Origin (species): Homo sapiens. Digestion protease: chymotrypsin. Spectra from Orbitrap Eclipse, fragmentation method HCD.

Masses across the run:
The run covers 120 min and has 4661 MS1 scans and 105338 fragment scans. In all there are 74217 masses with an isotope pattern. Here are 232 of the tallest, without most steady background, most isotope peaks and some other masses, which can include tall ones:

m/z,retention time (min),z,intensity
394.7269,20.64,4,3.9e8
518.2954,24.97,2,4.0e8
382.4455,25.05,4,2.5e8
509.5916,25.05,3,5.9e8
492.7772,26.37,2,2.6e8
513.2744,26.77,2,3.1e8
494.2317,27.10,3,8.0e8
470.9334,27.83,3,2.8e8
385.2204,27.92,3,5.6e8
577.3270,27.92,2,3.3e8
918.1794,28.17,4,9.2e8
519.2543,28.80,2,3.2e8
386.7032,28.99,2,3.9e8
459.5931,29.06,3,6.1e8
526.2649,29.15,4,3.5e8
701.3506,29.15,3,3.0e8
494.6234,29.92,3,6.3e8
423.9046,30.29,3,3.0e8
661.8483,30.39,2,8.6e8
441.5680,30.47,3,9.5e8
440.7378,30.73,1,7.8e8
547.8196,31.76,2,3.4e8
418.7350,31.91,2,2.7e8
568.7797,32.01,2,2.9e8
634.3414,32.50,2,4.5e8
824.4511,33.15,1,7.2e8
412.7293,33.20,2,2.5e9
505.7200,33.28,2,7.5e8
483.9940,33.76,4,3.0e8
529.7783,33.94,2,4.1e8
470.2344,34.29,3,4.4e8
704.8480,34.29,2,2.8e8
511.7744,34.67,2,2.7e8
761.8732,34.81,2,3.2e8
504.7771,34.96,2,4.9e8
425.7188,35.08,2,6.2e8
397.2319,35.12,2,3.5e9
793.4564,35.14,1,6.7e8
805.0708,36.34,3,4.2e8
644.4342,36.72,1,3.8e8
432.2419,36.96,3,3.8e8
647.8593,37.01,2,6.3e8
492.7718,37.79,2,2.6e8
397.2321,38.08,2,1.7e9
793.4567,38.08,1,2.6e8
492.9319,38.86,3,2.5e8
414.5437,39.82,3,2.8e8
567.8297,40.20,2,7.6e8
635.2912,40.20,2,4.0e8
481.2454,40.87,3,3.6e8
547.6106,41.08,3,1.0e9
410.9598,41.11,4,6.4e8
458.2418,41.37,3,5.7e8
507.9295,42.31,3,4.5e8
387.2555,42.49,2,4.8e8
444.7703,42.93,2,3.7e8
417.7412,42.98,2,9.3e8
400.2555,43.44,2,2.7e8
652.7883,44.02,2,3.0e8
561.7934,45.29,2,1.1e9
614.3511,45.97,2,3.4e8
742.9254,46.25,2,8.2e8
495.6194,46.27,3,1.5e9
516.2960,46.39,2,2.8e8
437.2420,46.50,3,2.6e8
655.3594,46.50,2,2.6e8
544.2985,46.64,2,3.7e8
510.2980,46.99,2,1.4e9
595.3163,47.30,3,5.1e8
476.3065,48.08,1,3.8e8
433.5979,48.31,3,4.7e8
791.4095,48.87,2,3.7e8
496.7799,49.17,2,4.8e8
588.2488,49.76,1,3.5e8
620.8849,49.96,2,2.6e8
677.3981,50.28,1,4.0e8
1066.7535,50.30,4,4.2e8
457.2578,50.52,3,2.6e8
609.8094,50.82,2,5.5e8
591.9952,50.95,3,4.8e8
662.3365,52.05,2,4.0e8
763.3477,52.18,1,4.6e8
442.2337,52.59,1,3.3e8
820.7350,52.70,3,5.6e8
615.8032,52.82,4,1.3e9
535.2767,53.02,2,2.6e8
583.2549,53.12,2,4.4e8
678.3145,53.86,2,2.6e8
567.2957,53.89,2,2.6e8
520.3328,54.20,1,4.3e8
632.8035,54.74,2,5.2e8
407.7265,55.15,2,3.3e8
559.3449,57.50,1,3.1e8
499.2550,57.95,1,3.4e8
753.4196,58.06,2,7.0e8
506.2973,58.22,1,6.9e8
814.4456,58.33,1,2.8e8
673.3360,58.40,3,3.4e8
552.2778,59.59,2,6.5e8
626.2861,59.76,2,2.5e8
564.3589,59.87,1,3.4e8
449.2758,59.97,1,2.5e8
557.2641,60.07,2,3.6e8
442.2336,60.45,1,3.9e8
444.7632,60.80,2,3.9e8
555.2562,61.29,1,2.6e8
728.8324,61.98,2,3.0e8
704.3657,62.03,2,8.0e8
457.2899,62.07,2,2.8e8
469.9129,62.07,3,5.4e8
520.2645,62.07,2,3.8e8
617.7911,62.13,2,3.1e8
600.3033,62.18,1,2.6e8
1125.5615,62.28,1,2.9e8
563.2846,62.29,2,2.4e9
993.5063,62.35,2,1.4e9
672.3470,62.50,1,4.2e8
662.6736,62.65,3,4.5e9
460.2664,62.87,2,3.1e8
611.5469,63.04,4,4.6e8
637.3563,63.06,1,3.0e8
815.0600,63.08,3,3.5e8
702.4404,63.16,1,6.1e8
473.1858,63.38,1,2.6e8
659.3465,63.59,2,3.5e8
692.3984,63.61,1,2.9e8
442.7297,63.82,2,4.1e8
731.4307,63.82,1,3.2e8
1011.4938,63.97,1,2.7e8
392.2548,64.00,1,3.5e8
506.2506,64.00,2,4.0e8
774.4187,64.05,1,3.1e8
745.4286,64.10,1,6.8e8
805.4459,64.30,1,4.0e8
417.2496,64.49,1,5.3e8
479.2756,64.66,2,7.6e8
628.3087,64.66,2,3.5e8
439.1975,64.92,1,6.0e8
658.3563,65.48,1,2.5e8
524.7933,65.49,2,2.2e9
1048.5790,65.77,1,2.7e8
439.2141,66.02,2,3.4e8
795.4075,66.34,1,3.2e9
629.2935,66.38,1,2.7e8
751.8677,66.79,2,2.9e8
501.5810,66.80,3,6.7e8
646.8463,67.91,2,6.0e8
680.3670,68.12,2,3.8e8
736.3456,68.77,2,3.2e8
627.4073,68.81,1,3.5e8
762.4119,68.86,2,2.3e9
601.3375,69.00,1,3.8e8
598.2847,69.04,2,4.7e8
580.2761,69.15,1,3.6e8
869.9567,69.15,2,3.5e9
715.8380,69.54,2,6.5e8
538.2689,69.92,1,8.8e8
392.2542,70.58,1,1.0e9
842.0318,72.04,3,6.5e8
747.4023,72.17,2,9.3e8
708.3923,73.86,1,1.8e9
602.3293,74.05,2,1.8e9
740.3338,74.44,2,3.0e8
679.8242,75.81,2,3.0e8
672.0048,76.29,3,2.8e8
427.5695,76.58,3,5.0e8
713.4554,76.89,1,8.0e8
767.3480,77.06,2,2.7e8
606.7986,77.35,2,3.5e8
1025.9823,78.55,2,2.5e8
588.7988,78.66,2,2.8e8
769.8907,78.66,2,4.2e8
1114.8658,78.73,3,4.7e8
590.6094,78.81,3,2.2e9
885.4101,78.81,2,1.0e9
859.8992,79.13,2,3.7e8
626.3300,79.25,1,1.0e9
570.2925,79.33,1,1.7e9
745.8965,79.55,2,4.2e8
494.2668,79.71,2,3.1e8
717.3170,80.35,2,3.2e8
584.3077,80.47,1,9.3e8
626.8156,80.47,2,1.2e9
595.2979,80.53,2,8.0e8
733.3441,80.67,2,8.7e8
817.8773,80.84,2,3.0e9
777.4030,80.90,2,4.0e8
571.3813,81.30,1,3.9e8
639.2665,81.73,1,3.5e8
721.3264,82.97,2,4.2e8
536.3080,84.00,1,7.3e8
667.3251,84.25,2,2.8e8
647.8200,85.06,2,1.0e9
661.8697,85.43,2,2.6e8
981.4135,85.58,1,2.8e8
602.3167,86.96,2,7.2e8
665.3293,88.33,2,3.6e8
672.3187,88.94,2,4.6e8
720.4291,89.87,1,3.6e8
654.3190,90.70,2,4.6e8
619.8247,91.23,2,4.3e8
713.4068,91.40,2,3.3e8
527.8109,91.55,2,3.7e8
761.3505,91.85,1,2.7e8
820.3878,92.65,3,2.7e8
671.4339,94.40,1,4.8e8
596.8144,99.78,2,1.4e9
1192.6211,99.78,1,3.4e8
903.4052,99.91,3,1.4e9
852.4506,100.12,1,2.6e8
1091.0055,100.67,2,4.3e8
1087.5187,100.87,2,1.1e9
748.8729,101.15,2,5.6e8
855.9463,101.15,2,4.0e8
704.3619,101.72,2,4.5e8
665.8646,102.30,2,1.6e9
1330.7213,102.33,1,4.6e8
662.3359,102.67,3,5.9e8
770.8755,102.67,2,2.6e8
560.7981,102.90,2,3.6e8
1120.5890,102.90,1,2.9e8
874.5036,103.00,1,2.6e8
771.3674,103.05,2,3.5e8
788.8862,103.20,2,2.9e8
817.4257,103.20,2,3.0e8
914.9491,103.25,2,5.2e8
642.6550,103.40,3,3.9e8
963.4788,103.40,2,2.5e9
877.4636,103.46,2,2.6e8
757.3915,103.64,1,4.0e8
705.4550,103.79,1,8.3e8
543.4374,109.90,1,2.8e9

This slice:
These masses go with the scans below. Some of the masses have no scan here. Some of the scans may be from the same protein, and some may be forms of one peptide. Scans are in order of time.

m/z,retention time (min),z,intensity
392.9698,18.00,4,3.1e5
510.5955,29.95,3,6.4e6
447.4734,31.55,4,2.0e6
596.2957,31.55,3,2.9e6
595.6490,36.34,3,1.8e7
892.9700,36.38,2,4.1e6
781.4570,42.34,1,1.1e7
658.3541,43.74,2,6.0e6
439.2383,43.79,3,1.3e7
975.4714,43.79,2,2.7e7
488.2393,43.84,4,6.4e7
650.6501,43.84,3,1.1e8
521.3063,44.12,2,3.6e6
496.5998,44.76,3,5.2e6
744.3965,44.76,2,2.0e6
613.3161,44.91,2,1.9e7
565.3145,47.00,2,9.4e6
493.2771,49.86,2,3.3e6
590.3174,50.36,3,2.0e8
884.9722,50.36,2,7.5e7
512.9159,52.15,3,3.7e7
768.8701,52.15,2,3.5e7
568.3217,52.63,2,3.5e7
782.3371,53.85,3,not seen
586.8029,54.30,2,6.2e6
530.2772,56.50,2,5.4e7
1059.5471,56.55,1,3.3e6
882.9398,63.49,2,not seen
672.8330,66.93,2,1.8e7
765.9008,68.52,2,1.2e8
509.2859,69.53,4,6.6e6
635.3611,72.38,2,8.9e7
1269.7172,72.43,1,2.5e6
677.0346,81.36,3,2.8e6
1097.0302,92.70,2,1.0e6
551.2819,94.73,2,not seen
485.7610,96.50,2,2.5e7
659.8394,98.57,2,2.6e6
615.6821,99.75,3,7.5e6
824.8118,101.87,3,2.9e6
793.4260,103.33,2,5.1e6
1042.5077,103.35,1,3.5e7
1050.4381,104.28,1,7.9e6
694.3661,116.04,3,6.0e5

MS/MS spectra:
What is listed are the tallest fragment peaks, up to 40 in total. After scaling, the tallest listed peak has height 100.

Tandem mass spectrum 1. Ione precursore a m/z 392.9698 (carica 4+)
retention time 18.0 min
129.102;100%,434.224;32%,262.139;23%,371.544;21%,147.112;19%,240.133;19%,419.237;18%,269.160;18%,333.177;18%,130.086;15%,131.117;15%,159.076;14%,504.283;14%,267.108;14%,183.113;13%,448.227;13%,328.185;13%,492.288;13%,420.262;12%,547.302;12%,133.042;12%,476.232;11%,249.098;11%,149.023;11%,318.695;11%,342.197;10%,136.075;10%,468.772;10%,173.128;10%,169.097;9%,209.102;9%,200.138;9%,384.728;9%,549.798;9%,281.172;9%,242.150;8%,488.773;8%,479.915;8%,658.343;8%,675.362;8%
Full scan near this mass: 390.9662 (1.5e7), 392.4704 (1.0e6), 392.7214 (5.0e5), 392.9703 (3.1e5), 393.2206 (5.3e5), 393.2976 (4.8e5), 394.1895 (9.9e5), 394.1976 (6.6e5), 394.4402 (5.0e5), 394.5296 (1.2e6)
Candidates:
* HEKGLVKGAC[Carbamidomethyl]QKTL (0.60)
* another sequence or form (0.40)
Marked peaks: 267.108: b2, 547.302: b5-H2O, 133.042: imm. C(cam), 249.098: b2-H2O

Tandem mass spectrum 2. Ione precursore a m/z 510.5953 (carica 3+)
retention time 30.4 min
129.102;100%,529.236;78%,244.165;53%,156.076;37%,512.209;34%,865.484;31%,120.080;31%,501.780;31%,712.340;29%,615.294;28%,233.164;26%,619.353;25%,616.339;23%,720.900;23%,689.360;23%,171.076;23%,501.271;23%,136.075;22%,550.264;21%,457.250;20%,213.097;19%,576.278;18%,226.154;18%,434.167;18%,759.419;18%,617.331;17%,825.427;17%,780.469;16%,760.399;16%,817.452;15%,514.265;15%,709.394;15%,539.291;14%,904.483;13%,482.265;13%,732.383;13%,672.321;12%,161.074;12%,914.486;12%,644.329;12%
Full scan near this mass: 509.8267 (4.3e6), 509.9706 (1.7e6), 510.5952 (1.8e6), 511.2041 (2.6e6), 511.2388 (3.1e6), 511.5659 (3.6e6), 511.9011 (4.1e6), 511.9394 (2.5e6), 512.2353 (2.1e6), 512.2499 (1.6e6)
Candidates:
* QERDPSKIKWGDA (0.90)
Marked peaks: 529.236: b4, 512.209: b4-NH3, 712.340: b12-NH3++, 689.360: y6, 501.271: y9++, 576.278: y5, 817.452: y7, 904.483: y8

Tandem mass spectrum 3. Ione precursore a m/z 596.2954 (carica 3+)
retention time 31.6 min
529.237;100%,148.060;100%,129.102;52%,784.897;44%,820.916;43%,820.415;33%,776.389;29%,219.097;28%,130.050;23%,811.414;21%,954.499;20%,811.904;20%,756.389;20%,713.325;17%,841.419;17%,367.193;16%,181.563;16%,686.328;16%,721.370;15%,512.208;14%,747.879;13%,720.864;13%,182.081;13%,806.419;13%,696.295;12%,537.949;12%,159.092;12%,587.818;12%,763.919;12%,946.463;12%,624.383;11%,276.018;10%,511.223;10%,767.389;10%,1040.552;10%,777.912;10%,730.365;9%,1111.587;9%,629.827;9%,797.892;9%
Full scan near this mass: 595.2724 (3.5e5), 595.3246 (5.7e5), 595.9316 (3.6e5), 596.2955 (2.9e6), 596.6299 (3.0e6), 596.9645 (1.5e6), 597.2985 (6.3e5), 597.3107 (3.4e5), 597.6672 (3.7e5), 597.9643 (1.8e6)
Against scan 2, the neutral mass is about 257.10 Da heavier. Recurring here: that scan's b4. Moved by the same mass, divided by the ion's charge: that scan's y6 to 946.463 (y9 here), y9++ to 629.827 (y12++ here).
Candidates:
* QERDPSKIKWGDAGAE (0.99)
Marked peaks: 529.237: b4, 148.060: y1, 784.897: b14++, 820.916: y15-H2O++, 820.415: b15++, 776.389: b14-NH3++, 219.097: y2, 130.050: y1-H2O, 811.414: b15-H2O++, 954.499: b8, 811.904: b15-NH3++, 756.389: b13++, 713.325: b6, 841.419: b7, 721.370: b12++ isotope, 512.208: b4-NH3, 747.879: b13-NH3++, 720.864: b12++, 696.295: b6-NH3, 159.092: imm. W, 946.463: y9, 511.223: b4-H2O, 629.827: y12++

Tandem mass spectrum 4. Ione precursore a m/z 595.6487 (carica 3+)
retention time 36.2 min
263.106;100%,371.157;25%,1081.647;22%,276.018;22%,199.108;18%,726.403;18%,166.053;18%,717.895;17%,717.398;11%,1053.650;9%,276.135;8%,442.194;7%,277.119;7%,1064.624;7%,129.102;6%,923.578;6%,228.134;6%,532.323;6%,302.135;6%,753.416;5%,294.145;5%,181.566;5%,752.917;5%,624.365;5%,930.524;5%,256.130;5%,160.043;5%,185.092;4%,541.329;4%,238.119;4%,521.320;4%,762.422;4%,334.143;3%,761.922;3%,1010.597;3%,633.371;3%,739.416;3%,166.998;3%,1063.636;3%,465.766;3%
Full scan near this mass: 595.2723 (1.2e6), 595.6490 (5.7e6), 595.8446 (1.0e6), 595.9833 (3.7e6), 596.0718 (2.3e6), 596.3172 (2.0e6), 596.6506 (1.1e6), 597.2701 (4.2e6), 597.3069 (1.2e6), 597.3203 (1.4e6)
Candidates:
* QGGAKRVIISAPSADAPM[Oxidation] (0.90)
Marked peaks: 263.106: y2, 371.157: internal PSAD, 1081.647: b11, 199.108: y2-CH4SO, 726.403: b15++, 166.053: y1, 717.895: b15-NH3++, 717.398: b15-H2O++, 1053.650: a11, 442.194: internal PSADA, 1064.624: b11-NH3, 923.578: b9, 532.323: b11-H2O++, 753.416: b16-H2O++ isotope, 752.917: b16-H2O++, 624.365: b13-H2O++, 256.130: internal SAP, 185.092: internal PS, 541.329: b11++, 238.119: internal SAP-H2O, 762.422: b16++ isotope, 334.143: y3, 761.922: b16++, 633.371: b13++, 1063.636: b11-H2O

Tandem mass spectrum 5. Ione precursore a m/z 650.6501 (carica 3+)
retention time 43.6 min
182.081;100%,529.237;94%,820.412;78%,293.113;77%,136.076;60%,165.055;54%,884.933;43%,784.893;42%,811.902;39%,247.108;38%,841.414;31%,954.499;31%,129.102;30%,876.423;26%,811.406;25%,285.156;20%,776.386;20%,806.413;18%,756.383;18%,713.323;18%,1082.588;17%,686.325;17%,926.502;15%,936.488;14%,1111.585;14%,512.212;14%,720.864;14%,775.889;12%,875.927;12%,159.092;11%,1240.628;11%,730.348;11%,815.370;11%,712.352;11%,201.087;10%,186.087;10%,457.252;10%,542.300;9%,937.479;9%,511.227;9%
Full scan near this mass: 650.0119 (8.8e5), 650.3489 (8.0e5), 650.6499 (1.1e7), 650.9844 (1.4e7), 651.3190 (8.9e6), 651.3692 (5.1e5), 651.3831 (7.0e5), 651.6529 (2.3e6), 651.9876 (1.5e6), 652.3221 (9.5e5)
Against scan 3, the neutral mass is about 163.06 Da heavier. Recurring here: scan 3's b4, b6, b7, b8, b12++, b13++, b14++ and b15++.
Candidates:
* QERDPSKIKWGDAGAEY (0.99)
Marked peaks: 182.081: y1, 529.237: b4, 820.412: b15++, 293.113: y2-H2O, 136.076: imm. Y, 884.933: b16++, 784.893: b14++, 811.902: b15-NH3++, 841.414: b7, 954.499: b8, 876.423: b16-NH3++, 811.406: b15-H2O++, 776.386: b14-NH3++, 756.383: b13++, 713.323: b6, 1082.588: b9, 926.502: a8, 936.488: b8-H2O, 512.212: b4-NH3, 720.864: b12++, 775.889: b14-H2O++, 875.927: b16-H2O++, 159.092: imm. W, 712.352: b12-NH3++, 201.087: internal AE, 937.479: b8-NH3, 511.227: b4-H2O

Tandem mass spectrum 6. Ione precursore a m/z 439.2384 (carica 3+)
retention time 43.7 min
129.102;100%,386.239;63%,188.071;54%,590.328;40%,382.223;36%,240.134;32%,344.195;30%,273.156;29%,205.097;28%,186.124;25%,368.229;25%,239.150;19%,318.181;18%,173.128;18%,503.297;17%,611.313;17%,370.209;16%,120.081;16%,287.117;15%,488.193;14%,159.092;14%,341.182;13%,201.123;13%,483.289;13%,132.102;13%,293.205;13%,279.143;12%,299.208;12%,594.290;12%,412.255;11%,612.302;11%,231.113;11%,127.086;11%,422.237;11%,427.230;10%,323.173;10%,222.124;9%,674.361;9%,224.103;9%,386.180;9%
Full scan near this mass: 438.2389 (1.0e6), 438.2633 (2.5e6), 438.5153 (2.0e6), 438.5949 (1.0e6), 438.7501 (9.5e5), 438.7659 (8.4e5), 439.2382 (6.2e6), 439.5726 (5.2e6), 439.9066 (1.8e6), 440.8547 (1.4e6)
Candidates:
* QKTVDGPSGKLW (0.90)
Marked peaks: 386.239: internal SGKL, 590.328: y5, 240.134: b2-NH3, 344.195: y6++, 273.156: internal SGK, 205.097: y1, 239.150: b2-H2O, 318.181: y2, 503.297: y4, 611.313: b6-H2O, 370.209: internal PSGK, 120.081: b2-H2O++, 159.092: imm. W, 341.182: b3-NH3, 483.289: internal PSGKL, 299.208: internal GKL, 612.302: b6-NH3

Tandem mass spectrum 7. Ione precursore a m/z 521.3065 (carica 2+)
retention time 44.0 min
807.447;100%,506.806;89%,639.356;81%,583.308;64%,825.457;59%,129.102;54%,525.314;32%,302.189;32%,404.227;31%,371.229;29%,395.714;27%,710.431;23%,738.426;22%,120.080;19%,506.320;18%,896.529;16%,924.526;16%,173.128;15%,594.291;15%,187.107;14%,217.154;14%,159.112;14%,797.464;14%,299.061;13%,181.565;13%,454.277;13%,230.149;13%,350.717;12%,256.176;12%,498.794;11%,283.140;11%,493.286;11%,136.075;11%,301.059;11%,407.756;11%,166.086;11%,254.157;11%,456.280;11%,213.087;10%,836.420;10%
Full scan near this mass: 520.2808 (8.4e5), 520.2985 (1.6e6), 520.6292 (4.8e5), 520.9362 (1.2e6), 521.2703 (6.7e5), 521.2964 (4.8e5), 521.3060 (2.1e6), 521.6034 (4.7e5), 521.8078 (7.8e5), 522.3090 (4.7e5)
Candidates:
* RVPTANVSVV (0.99)
Marked peaks: 807.447: b8-H2O, 639.356: b6, 825.457: b8, 525.314: b5, 404.227: b8-H2O++, 710.431: a7, 738.426: b7, 896.529: a9, 924.526: b9, 217.154: y2, 797.464: a8, 454.277: b4, 256.176: b2, 254.157: b5-H2O++

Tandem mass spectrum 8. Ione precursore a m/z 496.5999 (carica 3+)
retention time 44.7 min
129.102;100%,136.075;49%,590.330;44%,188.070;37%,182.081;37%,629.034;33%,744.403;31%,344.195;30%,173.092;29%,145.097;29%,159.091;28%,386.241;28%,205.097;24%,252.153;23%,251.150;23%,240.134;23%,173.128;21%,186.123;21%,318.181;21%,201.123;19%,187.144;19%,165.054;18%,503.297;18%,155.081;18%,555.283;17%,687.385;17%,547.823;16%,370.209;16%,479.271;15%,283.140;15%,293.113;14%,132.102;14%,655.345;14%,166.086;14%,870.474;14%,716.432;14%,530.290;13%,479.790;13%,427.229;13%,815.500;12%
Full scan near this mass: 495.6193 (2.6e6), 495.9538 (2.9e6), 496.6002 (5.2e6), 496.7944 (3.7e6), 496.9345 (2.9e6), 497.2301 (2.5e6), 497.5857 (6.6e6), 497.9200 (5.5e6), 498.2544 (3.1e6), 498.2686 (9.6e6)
Against scan 6, this peptide measures about 172.08 Da heavier. Recurring here: scan 6's y1, y2, y4, y5 and y6++.
Candidates:
* ATQKTVDGPSGKLW (0.99)
Marked peaks: 590.330: y5, 344.195: y6++, 173.092: b2, 145.097: a2, 159.091: imm. W, 386.241: internal SGKL, 205.097: y1, 252.153: y4++, 318.181: y2, 503.297: y4, 155.081: b2-H2O, 687.385: y6, 370.209: internal PSGK, 283.140: b3-H2O, 530.290: b5

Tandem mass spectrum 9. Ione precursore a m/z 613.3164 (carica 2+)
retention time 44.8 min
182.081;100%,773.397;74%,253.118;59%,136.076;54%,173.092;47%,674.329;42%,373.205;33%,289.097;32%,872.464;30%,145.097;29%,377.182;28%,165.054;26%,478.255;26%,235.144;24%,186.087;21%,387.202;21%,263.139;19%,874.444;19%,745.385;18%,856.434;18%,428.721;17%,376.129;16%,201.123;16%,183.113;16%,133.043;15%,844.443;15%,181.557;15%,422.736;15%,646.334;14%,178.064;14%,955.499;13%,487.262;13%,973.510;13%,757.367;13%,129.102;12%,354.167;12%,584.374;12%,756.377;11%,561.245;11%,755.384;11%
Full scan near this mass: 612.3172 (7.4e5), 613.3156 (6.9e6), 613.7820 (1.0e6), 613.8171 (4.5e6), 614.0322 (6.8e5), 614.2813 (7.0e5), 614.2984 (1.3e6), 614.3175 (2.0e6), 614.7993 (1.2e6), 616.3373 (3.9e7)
Candidates:
* C[Carbamidomethyl]QSKGIVVTAY (0.99)
Marked peaks: 182.081: y1, 773.397: b7, 253.118: y2, 136.076: imm. Y, 173.092: internal TA, 674.329: b6, 289.097: b2, 872.464: b8, 145.097: internal TA-CO, 478.255: b9-H2O++, 387.202: b7++, 376.129: b3, 201.123: internal VT, 183.113: internal VT-H2O, 133.043: a1, 646.334: a6, 955.499: b9-H2O, 487.262: b9++, 973.510: b9, 354.167: y3, 756.377: b7-NH3, 561.245: b5, 755.384: b7-H2O

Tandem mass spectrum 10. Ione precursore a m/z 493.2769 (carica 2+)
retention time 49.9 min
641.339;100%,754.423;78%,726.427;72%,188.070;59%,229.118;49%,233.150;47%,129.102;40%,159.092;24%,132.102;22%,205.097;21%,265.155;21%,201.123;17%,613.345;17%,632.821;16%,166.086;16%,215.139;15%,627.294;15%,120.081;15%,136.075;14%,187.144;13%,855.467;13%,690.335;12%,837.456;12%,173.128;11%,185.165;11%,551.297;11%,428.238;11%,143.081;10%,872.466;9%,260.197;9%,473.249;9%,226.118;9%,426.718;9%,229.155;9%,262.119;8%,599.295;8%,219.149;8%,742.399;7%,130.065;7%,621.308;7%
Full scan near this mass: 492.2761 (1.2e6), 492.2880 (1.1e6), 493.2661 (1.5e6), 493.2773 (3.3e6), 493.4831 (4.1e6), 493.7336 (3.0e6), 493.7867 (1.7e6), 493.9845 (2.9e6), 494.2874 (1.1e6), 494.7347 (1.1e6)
Candidates:
* LNDHFVKL (0.50)
* another sequence or form (0.50)
Marked peaks: 132.102: y1, 627.294: b5, 120.081: imm. F, 872.466: y7, 260.197: y2, 599.295: a5

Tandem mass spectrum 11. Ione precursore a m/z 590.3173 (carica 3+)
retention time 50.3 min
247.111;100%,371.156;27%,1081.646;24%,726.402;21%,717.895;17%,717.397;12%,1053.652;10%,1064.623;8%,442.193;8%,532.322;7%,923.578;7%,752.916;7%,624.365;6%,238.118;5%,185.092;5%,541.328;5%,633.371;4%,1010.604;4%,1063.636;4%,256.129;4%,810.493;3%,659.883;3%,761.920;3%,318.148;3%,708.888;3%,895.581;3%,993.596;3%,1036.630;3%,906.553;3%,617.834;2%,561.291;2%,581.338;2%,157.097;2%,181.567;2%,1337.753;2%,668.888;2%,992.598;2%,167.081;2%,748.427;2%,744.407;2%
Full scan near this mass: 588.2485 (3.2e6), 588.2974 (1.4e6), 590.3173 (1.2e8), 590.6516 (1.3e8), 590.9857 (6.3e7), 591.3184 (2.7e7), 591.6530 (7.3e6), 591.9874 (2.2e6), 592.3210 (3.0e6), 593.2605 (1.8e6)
Compared with scan 4, the neutral mass is about 15.99 Da lighter. The peaks in common include that scan's b9, b11, b11++, b13++, b15++ and b16++. Moved by the same mass: scan 4's y2 to 247.111, y3 to 318.148.
Candidates:
* QGGAKRVIISAPSADAPM (0.90)
Marked peaks: 247.111: y2, 371.156: internal PSAD, 1081.646: b11, 726.402: b15++, 717.895: b15-NH3++, 717.397: b15-H2O++, 1053.652: a11, 1064.623: b11-NH3, 442.193: internal PSADA, 532.322: b11-H2O++, 923.578: b9, 752.916: b16-H2O++, 624.365: b13-H2O++, 238.118: internal SAP-H2O, 185.092: internal PS, 541.328: b11++, 633.371: b13++, 1010.604: b10, 1063.636: b11-H2O, 256.129: internal SAP, 810.493: b8, 659.883: b14-H2O++, 761.920: b16++, 318.148: y3, 895.581: a9, 993.596: b10-H2O isotope, 906.553: b9-NH3, 581.338: b12-NH3++, 157.097: internal PS-CO, 668.888: b14++, 992.598: b10-H2O, 167.081: internal PS-H2O

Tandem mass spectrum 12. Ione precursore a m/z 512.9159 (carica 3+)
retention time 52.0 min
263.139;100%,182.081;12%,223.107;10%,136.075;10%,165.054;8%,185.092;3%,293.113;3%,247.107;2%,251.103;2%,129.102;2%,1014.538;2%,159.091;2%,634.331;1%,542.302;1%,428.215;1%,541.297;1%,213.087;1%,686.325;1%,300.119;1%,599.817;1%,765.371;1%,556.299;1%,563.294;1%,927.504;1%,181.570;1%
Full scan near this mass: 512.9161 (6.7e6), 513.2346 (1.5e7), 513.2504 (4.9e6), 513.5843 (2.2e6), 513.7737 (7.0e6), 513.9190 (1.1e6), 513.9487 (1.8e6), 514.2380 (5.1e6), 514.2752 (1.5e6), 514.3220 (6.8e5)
Relative to scan 5, the neutral mass is about 413.20 Da lighter. The peaks in common include that scan's y1. Moved by the same mass: scan 5's b6 to 300.119 (b3 here), b7 to 428.215 (b4 here), b8 to 541.297 (b5 here).
Candidates:
* DPSKIKWGDAGAEY (0.90)
Marked peaks: 182.081: y1, 136.075: imm. Y, 185.092: a2, 293.113: y2-H2O, 159.091: imm. W, 428.215: b4, 541.297: b5, 213.087: b2, 300.119: b3

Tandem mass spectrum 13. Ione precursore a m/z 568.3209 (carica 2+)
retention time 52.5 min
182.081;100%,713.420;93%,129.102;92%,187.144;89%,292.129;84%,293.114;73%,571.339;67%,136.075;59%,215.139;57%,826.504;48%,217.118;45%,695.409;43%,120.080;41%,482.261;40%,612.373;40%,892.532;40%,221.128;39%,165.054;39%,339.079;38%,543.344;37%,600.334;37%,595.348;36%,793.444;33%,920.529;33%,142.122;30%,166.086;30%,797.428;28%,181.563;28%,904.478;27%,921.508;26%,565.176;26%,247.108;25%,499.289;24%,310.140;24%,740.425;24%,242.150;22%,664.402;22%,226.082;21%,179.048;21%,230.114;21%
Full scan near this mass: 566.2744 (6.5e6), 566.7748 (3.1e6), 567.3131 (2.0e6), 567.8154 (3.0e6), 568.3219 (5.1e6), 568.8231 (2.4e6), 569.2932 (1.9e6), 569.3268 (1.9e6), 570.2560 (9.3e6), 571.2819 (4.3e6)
Candidates:
* LTQEKLIQY (0.99)
Marked peaks: 182.081: y1, 713.420: b6, 187.144: a2, 292.129: y2-H2O, 293.114: y2-NH3, 136.075: imm. Y, 215.139: b2, 826.504: b7, 695.409: b6-H2O, 600.334: b5, 793.444: y6, 904.478: y7-NH3, 921.508: y7, 499.289: internal QEKL, 310.140: y2, 242.150: internal IQ, 664.402: y5, 230.114: internal TQ

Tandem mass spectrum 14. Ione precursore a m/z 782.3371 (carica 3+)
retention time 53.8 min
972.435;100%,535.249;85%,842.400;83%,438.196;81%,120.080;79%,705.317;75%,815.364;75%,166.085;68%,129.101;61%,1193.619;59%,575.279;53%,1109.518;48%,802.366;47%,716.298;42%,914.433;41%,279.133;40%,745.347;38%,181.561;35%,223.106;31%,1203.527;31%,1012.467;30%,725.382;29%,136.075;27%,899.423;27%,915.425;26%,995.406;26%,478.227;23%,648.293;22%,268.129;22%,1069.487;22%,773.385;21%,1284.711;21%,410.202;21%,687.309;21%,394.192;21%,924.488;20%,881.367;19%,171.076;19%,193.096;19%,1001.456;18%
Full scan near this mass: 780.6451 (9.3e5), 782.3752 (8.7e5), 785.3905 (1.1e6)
Candidates:
* GYTEHQVVSSDFNSDTHSSTF (0.90)
Marked peaks: 120.080: imm. F, 815.364: b7, 166.085: y1, 716.298: b6, 914.433: b8, 1203.527: b11, 136.075: imm. Y, 995.406: y9, 881.367: y8, 193.096: a2, 1001.456: b9

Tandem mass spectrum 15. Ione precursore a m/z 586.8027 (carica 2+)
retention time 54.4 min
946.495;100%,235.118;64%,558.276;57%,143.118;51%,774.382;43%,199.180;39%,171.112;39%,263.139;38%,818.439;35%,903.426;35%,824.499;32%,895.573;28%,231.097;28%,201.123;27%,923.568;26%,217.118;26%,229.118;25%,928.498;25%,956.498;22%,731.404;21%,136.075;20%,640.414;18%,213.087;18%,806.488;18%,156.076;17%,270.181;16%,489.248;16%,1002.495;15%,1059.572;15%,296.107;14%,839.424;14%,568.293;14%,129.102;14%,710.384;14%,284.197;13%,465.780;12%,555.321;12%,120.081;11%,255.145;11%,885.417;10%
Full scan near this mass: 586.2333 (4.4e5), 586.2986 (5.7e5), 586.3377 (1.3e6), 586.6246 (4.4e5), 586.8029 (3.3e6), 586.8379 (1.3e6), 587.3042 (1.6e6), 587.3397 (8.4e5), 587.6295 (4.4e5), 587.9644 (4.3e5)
Candidates:
* GIVEGLM[Oxidation]TTVH (0.99)
Marked peaks: 143.118: a2, 774.382: y7, 171.112: b2, 903.426: y8, 156.076: y1, 270.181: b3, 1002.495: y9, 839.424: y8-CH4SO, 710.384: y7-CH4SO, 255.145: y2, 885.417: y8-H2O

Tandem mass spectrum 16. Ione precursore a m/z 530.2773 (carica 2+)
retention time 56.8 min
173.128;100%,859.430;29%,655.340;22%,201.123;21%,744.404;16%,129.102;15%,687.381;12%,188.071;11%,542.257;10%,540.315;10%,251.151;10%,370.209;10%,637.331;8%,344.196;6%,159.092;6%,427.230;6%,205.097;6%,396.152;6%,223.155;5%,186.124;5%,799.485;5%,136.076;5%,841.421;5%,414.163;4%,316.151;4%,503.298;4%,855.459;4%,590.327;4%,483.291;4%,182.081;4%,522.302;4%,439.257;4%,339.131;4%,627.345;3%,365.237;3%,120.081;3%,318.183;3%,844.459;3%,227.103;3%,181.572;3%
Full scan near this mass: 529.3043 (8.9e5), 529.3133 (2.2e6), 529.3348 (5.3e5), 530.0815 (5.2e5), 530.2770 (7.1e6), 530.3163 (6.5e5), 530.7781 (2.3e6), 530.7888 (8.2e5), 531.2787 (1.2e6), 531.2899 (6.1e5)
Relative to scan 6, the neutral mass is about 256.15 Da lighter. The peaks in common include that scan's y1, y2, y4, y5 and y6++.
Candidates:
* TVDGPSGKLW (0.99)
Marked peaks: 173.128: a2, 859.430: y8, 201.123: b2, 744.404: y7, 687.381: y6, 370.209: internal PSGK, 344.196: y6++, 159.092: imm. W, 205.097: y1, 186.124: internal GK, 841.421: y8-H2O, 316.151: b3, 503.298: y4, 855.459: b9, 590.327: y5, 483.291: internal PSGKL, 318.183: y2

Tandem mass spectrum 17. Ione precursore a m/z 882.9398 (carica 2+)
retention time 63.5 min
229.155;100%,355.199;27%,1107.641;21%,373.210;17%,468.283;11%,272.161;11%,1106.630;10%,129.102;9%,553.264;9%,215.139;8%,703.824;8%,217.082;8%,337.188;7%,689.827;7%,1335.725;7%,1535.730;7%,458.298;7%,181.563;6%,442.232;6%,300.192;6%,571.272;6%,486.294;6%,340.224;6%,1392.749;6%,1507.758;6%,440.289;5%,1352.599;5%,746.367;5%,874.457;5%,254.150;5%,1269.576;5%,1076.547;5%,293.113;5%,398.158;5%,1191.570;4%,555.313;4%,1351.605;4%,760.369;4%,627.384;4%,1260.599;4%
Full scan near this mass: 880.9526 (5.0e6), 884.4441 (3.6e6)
Candidates:
* KIISNASC[Carbamidomethyl]TTN[Deamidated]C[Carbamidomethyl]LAPL via the M+1 peak (0.85)
* another sequence or form (0.15)
Marked peaks: 229.155: y2, 1535.730: b14, 300.192: y3, 1352.599: b12 isotope, 874.457: b8, 1076.547: b10, 1191.570: b11, 1351.605: b12, 627.384: b6

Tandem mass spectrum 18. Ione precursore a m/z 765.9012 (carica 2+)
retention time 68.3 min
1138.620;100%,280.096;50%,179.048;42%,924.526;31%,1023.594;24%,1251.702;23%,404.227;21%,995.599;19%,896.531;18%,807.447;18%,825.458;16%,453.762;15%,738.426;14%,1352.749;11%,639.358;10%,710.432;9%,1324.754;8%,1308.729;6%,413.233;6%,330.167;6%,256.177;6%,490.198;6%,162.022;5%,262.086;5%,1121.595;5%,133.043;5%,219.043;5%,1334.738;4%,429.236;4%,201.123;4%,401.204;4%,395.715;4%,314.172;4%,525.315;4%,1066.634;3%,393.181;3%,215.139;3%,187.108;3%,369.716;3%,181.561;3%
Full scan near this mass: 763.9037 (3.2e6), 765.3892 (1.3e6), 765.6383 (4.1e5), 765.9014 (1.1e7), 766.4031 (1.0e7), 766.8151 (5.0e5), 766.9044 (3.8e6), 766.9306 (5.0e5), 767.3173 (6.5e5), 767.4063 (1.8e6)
Against scan 7, the neutral mass is about 489.19 Da heavier. Recurring here: scan 7's b2, b5, b6, b7, b8 and b9.
Candidates:
* RVPTANVSVVDLTC[Carbamidomethyl] (0.99)
Marked peaks: 1138.620: b11, 280.096: y2, 179.048: y1, 924.526: b9, 1023.594: b10, 1251.702: b12, 404.227: b8-H2O++, 995.599: a10, 896.531: a9, 807.447: b8-H2O, 825.458: b8, 453.762: b9-H2O++, 738.426: b7, 1352.749: b13, 639.358: b6, 710.432: a7, 1324.754: a13, 413.233: b8++, 330.167: internal DLT, 256.177: b2, 490.198: y4-H2O, 262.086: y2-H2O, 1121.595: b11-NH3, 133.043: imm. C(cam), 1334.738: b13-H2O, 429.236: internal VDLT, 401.204: internal SVVD, 314.172: internal VVD, 525.315: b5, 393.181: y3, 215.139: internal LT, 187.108: internal VS, 369.716: b7++

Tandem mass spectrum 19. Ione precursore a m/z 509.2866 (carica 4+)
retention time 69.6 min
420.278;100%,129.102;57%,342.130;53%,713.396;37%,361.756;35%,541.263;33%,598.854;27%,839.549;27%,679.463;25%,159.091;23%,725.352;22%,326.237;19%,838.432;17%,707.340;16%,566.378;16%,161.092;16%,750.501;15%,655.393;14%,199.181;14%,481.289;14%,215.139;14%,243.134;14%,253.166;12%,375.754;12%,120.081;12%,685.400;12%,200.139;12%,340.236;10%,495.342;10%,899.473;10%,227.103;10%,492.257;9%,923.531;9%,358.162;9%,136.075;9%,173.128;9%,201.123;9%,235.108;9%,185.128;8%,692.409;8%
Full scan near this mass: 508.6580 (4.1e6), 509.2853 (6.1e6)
Candidates:
* AKPEDPSLLEDPRIKAIAA (0.90)
Marked peaks: 420.278: y8++, 342.130: internal PED, 541.263: b5, 598.854: y11++, 839.549: y8, 679.463: internal PRIKAI, 725.352: b7, 838.432: b8, 707.340: b7-H2O, 566.378: internal PRIKA, 161.092: y2, 655.393: y12++, 200.139: b2, 495.342: internal PRIK, 358.162: internal LED

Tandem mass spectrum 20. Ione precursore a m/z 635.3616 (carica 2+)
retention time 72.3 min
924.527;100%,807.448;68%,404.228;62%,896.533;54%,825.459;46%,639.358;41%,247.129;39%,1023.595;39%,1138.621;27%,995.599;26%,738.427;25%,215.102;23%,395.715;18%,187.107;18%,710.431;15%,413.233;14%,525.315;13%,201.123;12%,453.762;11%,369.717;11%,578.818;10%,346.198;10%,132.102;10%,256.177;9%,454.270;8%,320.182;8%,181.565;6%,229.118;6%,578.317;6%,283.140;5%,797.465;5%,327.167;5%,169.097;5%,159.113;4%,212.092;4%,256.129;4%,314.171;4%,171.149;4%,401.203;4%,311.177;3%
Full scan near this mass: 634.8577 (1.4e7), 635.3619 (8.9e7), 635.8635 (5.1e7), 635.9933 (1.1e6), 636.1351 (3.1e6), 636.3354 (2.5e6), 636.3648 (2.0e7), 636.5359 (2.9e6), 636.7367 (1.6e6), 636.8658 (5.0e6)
Compared with scan 7, this peptide measures about 228.11 Da heavier. The peaks in common include that scan's b2, b5, b6, b7, b8 and b9.
Candidates:
* RVPTANVSVVDL (0.99)
Marked peaks: 924.527: b9, 807.448: b8-H2O, 404.228: b8-H2O++, 896.533: a9, 825.459: b8, 639.358: b6, 247.129: y2, 1023.595: b10, 1138.621: b11, 995.599: a10, 738.427: b7, 215.102: internal VD, 187.107: internal VS, 710.431: a7, 413.233: b8++, 525.315: b5, 453.762: b9-H2O++, 369.717: b7++, 346.198: y3, 132.102: y1, 256.177: b2, 320.182: b6++, 229.118: y2-H2O, 797.465: a8, 169.097: internal VS-H2O, 159.113: internal VS-CO, 314.171: internal VVD, 401.203: internal SVVD, 311.177: b6-H2O++

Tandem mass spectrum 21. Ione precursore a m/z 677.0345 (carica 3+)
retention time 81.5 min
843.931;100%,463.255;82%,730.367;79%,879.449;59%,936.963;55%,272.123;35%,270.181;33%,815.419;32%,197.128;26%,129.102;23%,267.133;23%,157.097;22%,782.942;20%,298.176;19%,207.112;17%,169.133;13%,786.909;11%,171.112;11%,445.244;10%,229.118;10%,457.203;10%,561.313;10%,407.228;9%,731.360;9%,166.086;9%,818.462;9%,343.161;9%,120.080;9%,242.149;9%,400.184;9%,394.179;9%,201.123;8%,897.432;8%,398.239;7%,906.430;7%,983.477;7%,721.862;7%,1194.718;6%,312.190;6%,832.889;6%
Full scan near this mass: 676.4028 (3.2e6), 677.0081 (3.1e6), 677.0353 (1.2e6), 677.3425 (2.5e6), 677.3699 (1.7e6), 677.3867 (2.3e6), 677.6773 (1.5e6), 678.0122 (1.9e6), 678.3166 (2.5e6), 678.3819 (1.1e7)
Candidates:
* LQGGAKRVIISAPSADAPMF (0.90)
Marked peaks: 782.942: b16++, 166.086: y1, 818.462: b17++, 120.080: imm. F, 242.149: b2, 394.179: y3, 1194.718: b12

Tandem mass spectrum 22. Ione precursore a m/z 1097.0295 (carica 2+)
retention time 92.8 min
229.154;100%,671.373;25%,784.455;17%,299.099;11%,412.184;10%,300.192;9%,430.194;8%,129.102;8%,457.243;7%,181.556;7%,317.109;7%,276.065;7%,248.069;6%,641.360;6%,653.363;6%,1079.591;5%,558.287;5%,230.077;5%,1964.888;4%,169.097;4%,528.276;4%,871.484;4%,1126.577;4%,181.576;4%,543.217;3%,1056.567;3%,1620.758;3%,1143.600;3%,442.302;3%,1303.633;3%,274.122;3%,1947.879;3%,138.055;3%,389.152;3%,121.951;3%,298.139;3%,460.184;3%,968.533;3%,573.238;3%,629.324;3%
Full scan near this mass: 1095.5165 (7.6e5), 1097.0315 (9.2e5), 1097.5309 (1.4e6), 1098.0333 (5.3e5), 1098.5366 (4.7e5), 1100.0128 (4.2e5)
Candidates:
* DNSLKIISNASC[Carbamidomethyl]TTN[Deamidated]C[Carbamidomethyl]LAPL (0.90)
Marked peaks: 229.154: y2, 671.373: b6, 784.455: b7, 299.099: b3-H2O, 412.184: b4-H2O, 300.192: y3, 430.194: b4, 317.109: b3, 276.065: internal N[Deamidated]C[Carbamidomethyl], 248.069: internal SC[Carbamidomethyl], 653.363: b6-H2O, 558.287: b5, 230.077: b2, 1964.888: b18, 169.097: internal AP, 871.484: b8, 1126.577: b11-NH3, 1056.567: b10, 1620.758: b15, 1143.600: b11, 442.302: internal SLKI, 1303.633: b12, 274.122: internal C[Carbamidomethyl]L, 1947.879: b18-NH3, 389.152: internal N[Deamidated]C[Carbamidomethyl]L, 460.184: internal N[Deamidated]C[Carbamidomethyl]LA

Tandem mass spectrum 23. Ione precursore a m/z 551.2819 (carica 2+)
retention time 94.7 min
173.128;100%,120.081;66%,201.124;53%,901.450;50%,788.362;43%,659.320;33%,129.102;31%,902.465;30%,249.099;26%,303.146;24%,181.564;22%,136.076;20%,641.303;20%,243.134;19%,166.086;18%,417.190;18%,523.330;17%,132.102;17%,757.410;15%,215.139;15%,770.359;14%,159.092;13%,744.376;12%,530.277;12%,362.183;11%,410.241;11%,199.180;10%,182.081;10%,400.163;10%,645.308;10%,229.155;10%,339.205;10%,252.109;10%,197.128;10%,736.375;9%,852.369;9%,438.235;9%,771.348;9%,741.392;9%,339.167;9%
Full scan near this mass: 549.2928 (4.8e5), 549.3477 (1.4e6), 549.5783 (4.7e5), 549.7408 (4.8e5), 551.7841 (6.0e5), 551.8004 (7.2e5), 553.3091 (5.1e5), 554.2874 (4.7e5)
Candidates:
* SLLEEINHF (0.99)
Marked peaks: 173.128: a2, 120.081: imm. F, 201.124: b2, 901.450: y7, 788.362: y6, 659.320: y5, 303.146: y2, 641.303: y5-H2O, 243.134: internal LE, 166.086: y1, 417.190: y3, 215.139: internal LE-CO, 770.359: y6-H2O, 530.277: y4, 400.163: y3-NH3, 252.109: internal NH, 771.348: y6-NH3

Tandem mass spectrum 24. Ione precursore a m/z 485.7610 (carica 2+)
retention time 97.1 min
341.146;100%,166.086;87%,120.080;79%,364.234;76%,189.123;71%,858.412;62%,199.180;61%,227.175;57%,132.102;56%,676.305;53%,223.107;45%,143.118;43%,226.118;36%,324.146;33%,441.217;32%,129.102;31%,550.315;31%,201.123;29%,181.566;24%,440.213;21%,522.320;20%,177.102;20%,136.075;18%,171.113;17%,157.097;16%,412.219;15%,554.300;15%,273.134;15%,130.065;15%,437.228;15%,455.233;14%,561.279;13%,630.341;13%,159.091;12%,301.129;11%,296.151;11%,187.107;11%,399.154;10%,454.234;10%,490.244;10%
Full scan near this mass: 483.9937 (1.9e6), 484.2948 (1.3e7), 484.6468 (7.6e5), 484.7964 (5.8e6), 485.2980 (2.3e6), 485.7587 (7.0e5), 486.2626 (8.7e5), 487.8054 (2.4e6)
Candidates:
* LIHWPTGF (0.99)
Marked peaks: 166.086: y1, 120.080: imm. F, 364.234: b3, 199.180: a2, 227.175: b2, 223.107: y2, 550.315: b4, 522.320: a4, 437.228: internal IHW, 159.091: imm. W

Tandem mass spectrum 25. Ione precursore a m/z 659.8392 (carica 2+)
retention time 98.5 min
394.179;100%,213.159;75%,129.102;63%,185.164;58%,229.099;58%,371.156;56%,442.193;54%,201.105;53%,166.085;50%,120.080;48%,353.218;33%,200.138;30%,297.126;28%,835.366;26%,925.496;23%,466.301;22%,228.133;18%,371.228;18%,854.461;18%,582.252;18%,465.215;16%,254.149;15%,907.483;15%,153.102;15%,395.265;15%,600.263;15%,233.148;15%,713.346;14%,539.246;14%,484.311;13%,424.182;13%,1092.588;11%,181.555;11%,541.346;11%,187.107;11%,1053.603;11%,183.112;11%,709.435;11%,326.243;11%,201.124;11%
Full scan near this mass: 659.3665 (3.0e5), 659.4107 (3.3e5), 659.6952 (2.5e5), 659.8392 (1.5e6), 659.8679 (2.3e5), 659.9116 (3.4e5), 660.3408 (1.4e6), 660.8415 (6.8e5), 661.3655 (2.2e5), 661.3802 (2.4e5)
Against scan 21, the neutral mass is about 710.42 Da lighter. Recurring here: scan 21's y1 and y3. Moved by the same mass: scan 21's b12 to 484.311 (b5 here).
Candidates:
* VIISAPSADAPMF (0.99)
Marked peaks: 394.179: y3, 213.159: b2, 185.164: a2, 229.099: internal PM, 371.156: internal PSAD, 442.193: internal PSADA, 201.105: internal PM-CO, 166.085: y1, 120.080: imm. F, 297.126: y2, 835.366: y8, 925.496: b10, 466.301: b5-H2O, 854.461: b9, 465.215: y4, 907.483: b10-H2O, 395.265: b4-H2O, 539.246: internal PSADAP, 484.311: b5, 183.112: internal IS-H2O, 326.243: b3, 201.124: internal IS

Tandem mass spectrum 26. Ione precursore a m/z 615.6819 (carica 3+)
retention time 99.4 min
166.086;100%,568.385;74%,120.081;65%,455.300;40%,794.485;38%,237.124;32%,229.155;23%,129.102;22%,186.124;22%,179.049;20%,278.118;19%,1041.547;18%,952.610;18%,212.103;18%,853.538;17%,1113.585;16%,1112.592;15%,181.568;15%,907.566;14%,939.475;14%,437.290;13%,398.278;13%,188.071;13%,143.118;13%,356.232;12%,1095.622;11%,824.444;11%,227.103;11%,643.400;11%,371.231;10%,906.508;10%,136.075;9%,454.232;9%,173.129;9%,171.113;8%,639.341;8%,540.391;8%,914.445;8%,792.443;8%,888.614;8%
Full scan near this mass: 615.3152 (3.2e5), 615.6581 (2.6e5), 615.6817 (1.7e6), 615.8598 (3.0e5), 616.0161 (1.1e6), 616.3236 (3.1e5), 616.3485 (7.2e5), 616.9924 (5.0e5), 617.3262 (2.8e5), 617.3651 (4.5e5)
Candidates:
* AVGKVIPELNGKLTGMAF (0.99)
Marked peaks: 166.086: y1, 568.385: b6, 120.081: imm. F, 455.300: b5, 794.485: b8, 237.124: y2, 186.124: internal GK, 907.566: b9, 437.290: b5-H2O, 398.278: internal GKVI, 143.118: a2, 356.232: b4, 824.444: y8, 227.103: internal PE, 454.232: internal PELN, 171.113: b2, 639.341: y12++, 540.391: a6

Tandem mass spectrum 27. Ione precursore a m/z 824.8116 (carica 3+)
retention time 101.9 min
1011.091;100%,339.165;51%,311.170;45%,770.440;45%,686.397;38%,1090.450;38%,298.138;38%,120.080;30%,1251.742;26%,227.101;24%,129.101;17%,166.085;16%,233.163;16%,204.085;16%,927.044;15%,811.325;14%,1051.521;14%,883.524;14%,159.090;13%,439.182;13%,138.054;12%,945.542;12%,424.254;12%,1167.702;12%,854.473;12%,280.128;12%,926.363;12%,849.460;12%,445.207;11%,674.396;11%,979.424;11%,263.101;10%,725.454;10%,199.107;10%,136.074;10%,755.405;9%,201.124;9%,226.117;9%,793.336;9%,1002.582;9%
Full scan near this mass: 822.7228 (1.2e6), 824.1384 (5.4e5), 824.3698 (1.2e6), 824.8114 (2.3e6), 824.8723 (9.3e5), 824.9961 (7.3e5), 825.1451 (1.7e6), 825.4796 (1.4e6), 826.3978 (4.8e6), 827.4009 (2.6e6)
Candidates:
* [Gln->pyro-Glu]-QNIIPASTGAAKAVGKVIPELNGKL (0.90)
Marked peaks: 1011.091: y21++, 339.165: b3, 311.170: a3, 770.440: y7, 927.044: y19++, 883.524: y8, 1167.702: y11, 1002.582: y21-NH3++

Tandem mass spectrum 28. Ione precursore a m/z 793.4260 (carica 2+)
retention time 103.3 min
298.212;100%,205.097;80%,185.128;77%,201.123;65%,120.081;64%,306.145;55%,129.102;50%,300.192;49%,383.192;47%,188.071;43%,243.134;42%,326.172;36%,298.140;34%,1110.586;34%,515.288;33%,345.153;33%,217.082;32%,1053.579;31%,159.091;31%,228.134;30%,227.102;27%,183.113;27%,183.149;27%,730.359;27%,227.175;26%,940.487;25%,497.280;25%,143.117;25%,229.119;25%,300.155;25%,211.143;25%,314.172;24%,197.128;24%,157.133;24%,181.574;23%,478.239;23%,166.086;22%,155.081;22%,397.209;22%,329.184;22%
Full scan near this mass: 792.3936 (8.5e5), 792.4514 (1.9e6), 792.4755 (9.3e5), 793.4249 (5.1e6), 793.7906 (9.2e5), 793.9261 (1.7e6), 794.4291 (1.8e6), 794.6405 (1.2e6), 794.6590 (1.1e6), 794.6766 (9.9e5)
Candidates:
* LNN[Deamidated]GAKMPILGLGTW (0.75)
* LN[Deamidated]NGAKMPILGLGTW (0.15)
Marked peaks, assuming the first: 205.097: y1, 306.145: y2, 1110.586: b11, 345.153: y3-H2O, 1053.579: b10, 159.091: imm. W, 228.134: b2, 730.359: b7, 940.487: b9, 329.184: internal GLGT

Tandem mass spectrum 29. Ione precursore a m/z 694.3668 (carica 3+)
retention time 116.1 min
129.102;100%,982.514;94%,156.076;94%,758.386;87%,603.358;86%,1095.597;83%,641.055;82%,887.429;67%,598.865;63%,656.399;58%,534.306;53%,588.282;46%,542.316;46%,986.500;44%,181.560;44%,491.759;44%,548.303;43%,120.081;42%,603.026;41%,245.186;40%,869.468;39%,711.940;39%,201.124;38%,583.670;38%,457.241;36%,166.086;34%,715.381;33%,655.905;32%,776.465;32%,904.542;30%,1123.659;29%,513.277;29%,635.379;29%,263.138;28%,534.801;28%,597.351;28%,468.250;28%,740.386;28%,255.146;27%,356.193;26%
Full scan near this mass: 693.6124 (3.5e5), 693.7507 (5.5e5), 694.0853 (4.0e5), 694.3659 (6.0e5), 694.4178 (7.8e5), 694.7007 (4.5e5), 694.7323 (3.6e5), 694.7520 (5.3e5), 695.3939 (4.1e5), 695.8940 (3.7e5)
Candidates:
* AKVIHDNFGIVEGLMTTVH (0.98)
Marked peaks: 982.514: b9, 156.076: y1, 758.386: y7, 1095.597: b10, 887.429: y8, 588.282: y5, 986.500: y9, 491.759: b9++, 548.303: b10++, 120.081: imm. F, 201.124: internal TV, 457.241: y4, 740.386: y7-H2O, 255.146: y2, 356.193: y3

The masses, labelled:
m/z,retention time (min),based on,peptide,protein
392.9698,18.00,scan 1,HEKGLVKGAC[Carbamidomethyl]QKTL (uncertain),"AKR1B1, if the peptide is right"
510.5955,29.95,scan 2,QERDPSKIKWGDA,GAPDH
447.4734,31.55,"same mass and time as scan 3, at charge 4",QERDPSKIKWGDAGAE,GAPDH
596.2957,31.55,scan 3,QERDPSKIKWGDAGAE,GAPDH
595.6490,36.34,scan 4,QGGAKRVIISAPSADAPM[Oxidation],GAPDH
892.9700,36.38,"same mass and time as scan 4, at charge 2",QGGAKRVIISAPSADAPM[Oxidation],GAPDH
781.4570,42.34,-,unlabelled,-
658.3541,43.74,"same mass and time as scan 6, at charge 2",QKTVDGPSGKLW,GAPDH
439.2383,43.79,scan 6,QKTVDGPSGKLW,GAPDH
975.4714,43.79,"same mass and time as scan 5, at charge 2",QERDPSKIKWGDAGAEY,GAPDH
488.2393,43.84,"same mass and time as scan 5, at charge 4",QERDPSKIKWGDAGAEY,GAPDH
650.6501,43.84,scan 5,QERDPSKIKWGDAGAEY,GAPDH
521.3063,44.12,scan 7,RVPTANVSVV,GAPDH
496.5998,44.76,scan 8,ATQKTVDGPSGKLW,GAPDH
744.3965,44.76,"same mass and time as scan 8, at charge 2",ATQKTVDGPSGKLW,GAPDH
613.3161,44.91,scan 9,C[Carbamidomethyl]QSKGIVVTAY,AKR1B1
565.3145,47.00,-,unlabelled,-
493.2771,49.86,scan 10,LNDHFVKL (uncertain),"GAPDH, if the peptide is right"
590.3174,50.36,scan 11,QGGAKRVIISAPSADAPM,GAPDH
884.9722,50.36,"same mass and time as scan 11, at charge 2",QGGAKRVIISAPSADAPM,GAPDH
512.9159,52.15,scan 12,DPSKIKWGDAGAEY,GAPDH
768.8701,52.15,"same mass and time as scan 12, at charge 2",DPSKIKWGDAGAEY,GAPDH
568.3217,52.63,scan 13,LTQEKLIQY,AKR1B1 (or a close relative)
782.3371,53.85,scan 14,GYTEHQVVSSDFNSDTHSSTF,GAPDH
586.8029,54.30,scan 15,GIVEGLM[Oxidation]TTVH,GAPDH (or a close relative)
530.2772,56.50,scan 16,TVDGPSGKLW,GAPDH
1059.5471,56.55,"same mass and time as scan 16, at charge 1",TVDGPSGKLW,GAPDH
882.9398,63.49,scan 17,KIISNASC[Carbamidomethyl]TTN[Deamidated]C[Carbamidomethyl]LAPL via the M+1 peak,GAPDH
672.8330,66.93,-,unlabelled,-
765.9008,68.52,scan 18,RVPTANVSVVDLTC[Carbamidomethyl],GAPDH
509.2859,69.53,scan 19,AKPEDPSLLEDPRIKAIAA,AKR1B1
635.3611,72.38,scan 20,RVPTANVSVVDL,GAPDH
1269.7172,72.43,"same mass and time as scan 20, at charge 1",RVPTANVSVVDL,GAPDH
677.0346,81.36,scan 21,LQGGAKRVIISAPSADAPMF,GAPDH
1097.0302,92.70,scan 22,DNSLKIISNASC[Carbamidomethyl]TTN[Deamidated]C[Carbamidomethyl]LAPL,GAPDH
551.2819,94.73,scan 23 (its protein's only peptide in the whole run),SLLEEINHF,ATM (rests on one peptide)
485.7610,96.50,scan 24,LIHWPTGF,AKR1B1
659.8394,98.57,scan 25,VIISAPSADAPMF,GAPDH
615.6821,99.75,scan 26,AVGKVIPELNGKLTGMAF,GAPDH
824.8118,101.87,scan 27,[Gln->pyro-Glu]-QNIIPASTGAAKAVGKVIPELNGKL,GAPDH
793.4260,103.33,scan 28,LNN[Deamidated]GAKMPILGLGTW (site uncertain),AKR1B1
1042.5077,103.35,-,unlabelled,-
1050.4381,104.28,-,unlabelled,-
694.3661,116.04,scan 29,AKVIHDNFGIVEGLMTTVH,GAPDH

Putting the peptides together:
- Scans 2, 3, 4, 5, 6, 7, 8, 11, 12, 14, 15, 16, 17, 18, 20, 21, 22, 25, 26, 27 and 29: 20 peptides of Glyceraldehyde-3-phosphate dehydrogenase (GAPDH, P04406). These scans cover residues 78-94, 112-131, 141-179, 183-196, 204-247 and 275-295 of its 335 residues. 1 of the peptides could also come from a close relative. Scan 10 may belong here too.
- Scans 9, 13, 19, 24 and 28: 5 peptides of Aldo-keto reductase family 1 member B1 (AKR1B1, P15121). These scans cover residues 7-21, 109-116, 191-210 and 221-239 of its 316 residues. 1 of the peptides could also come from a close relative. Scan 1 may belong here too.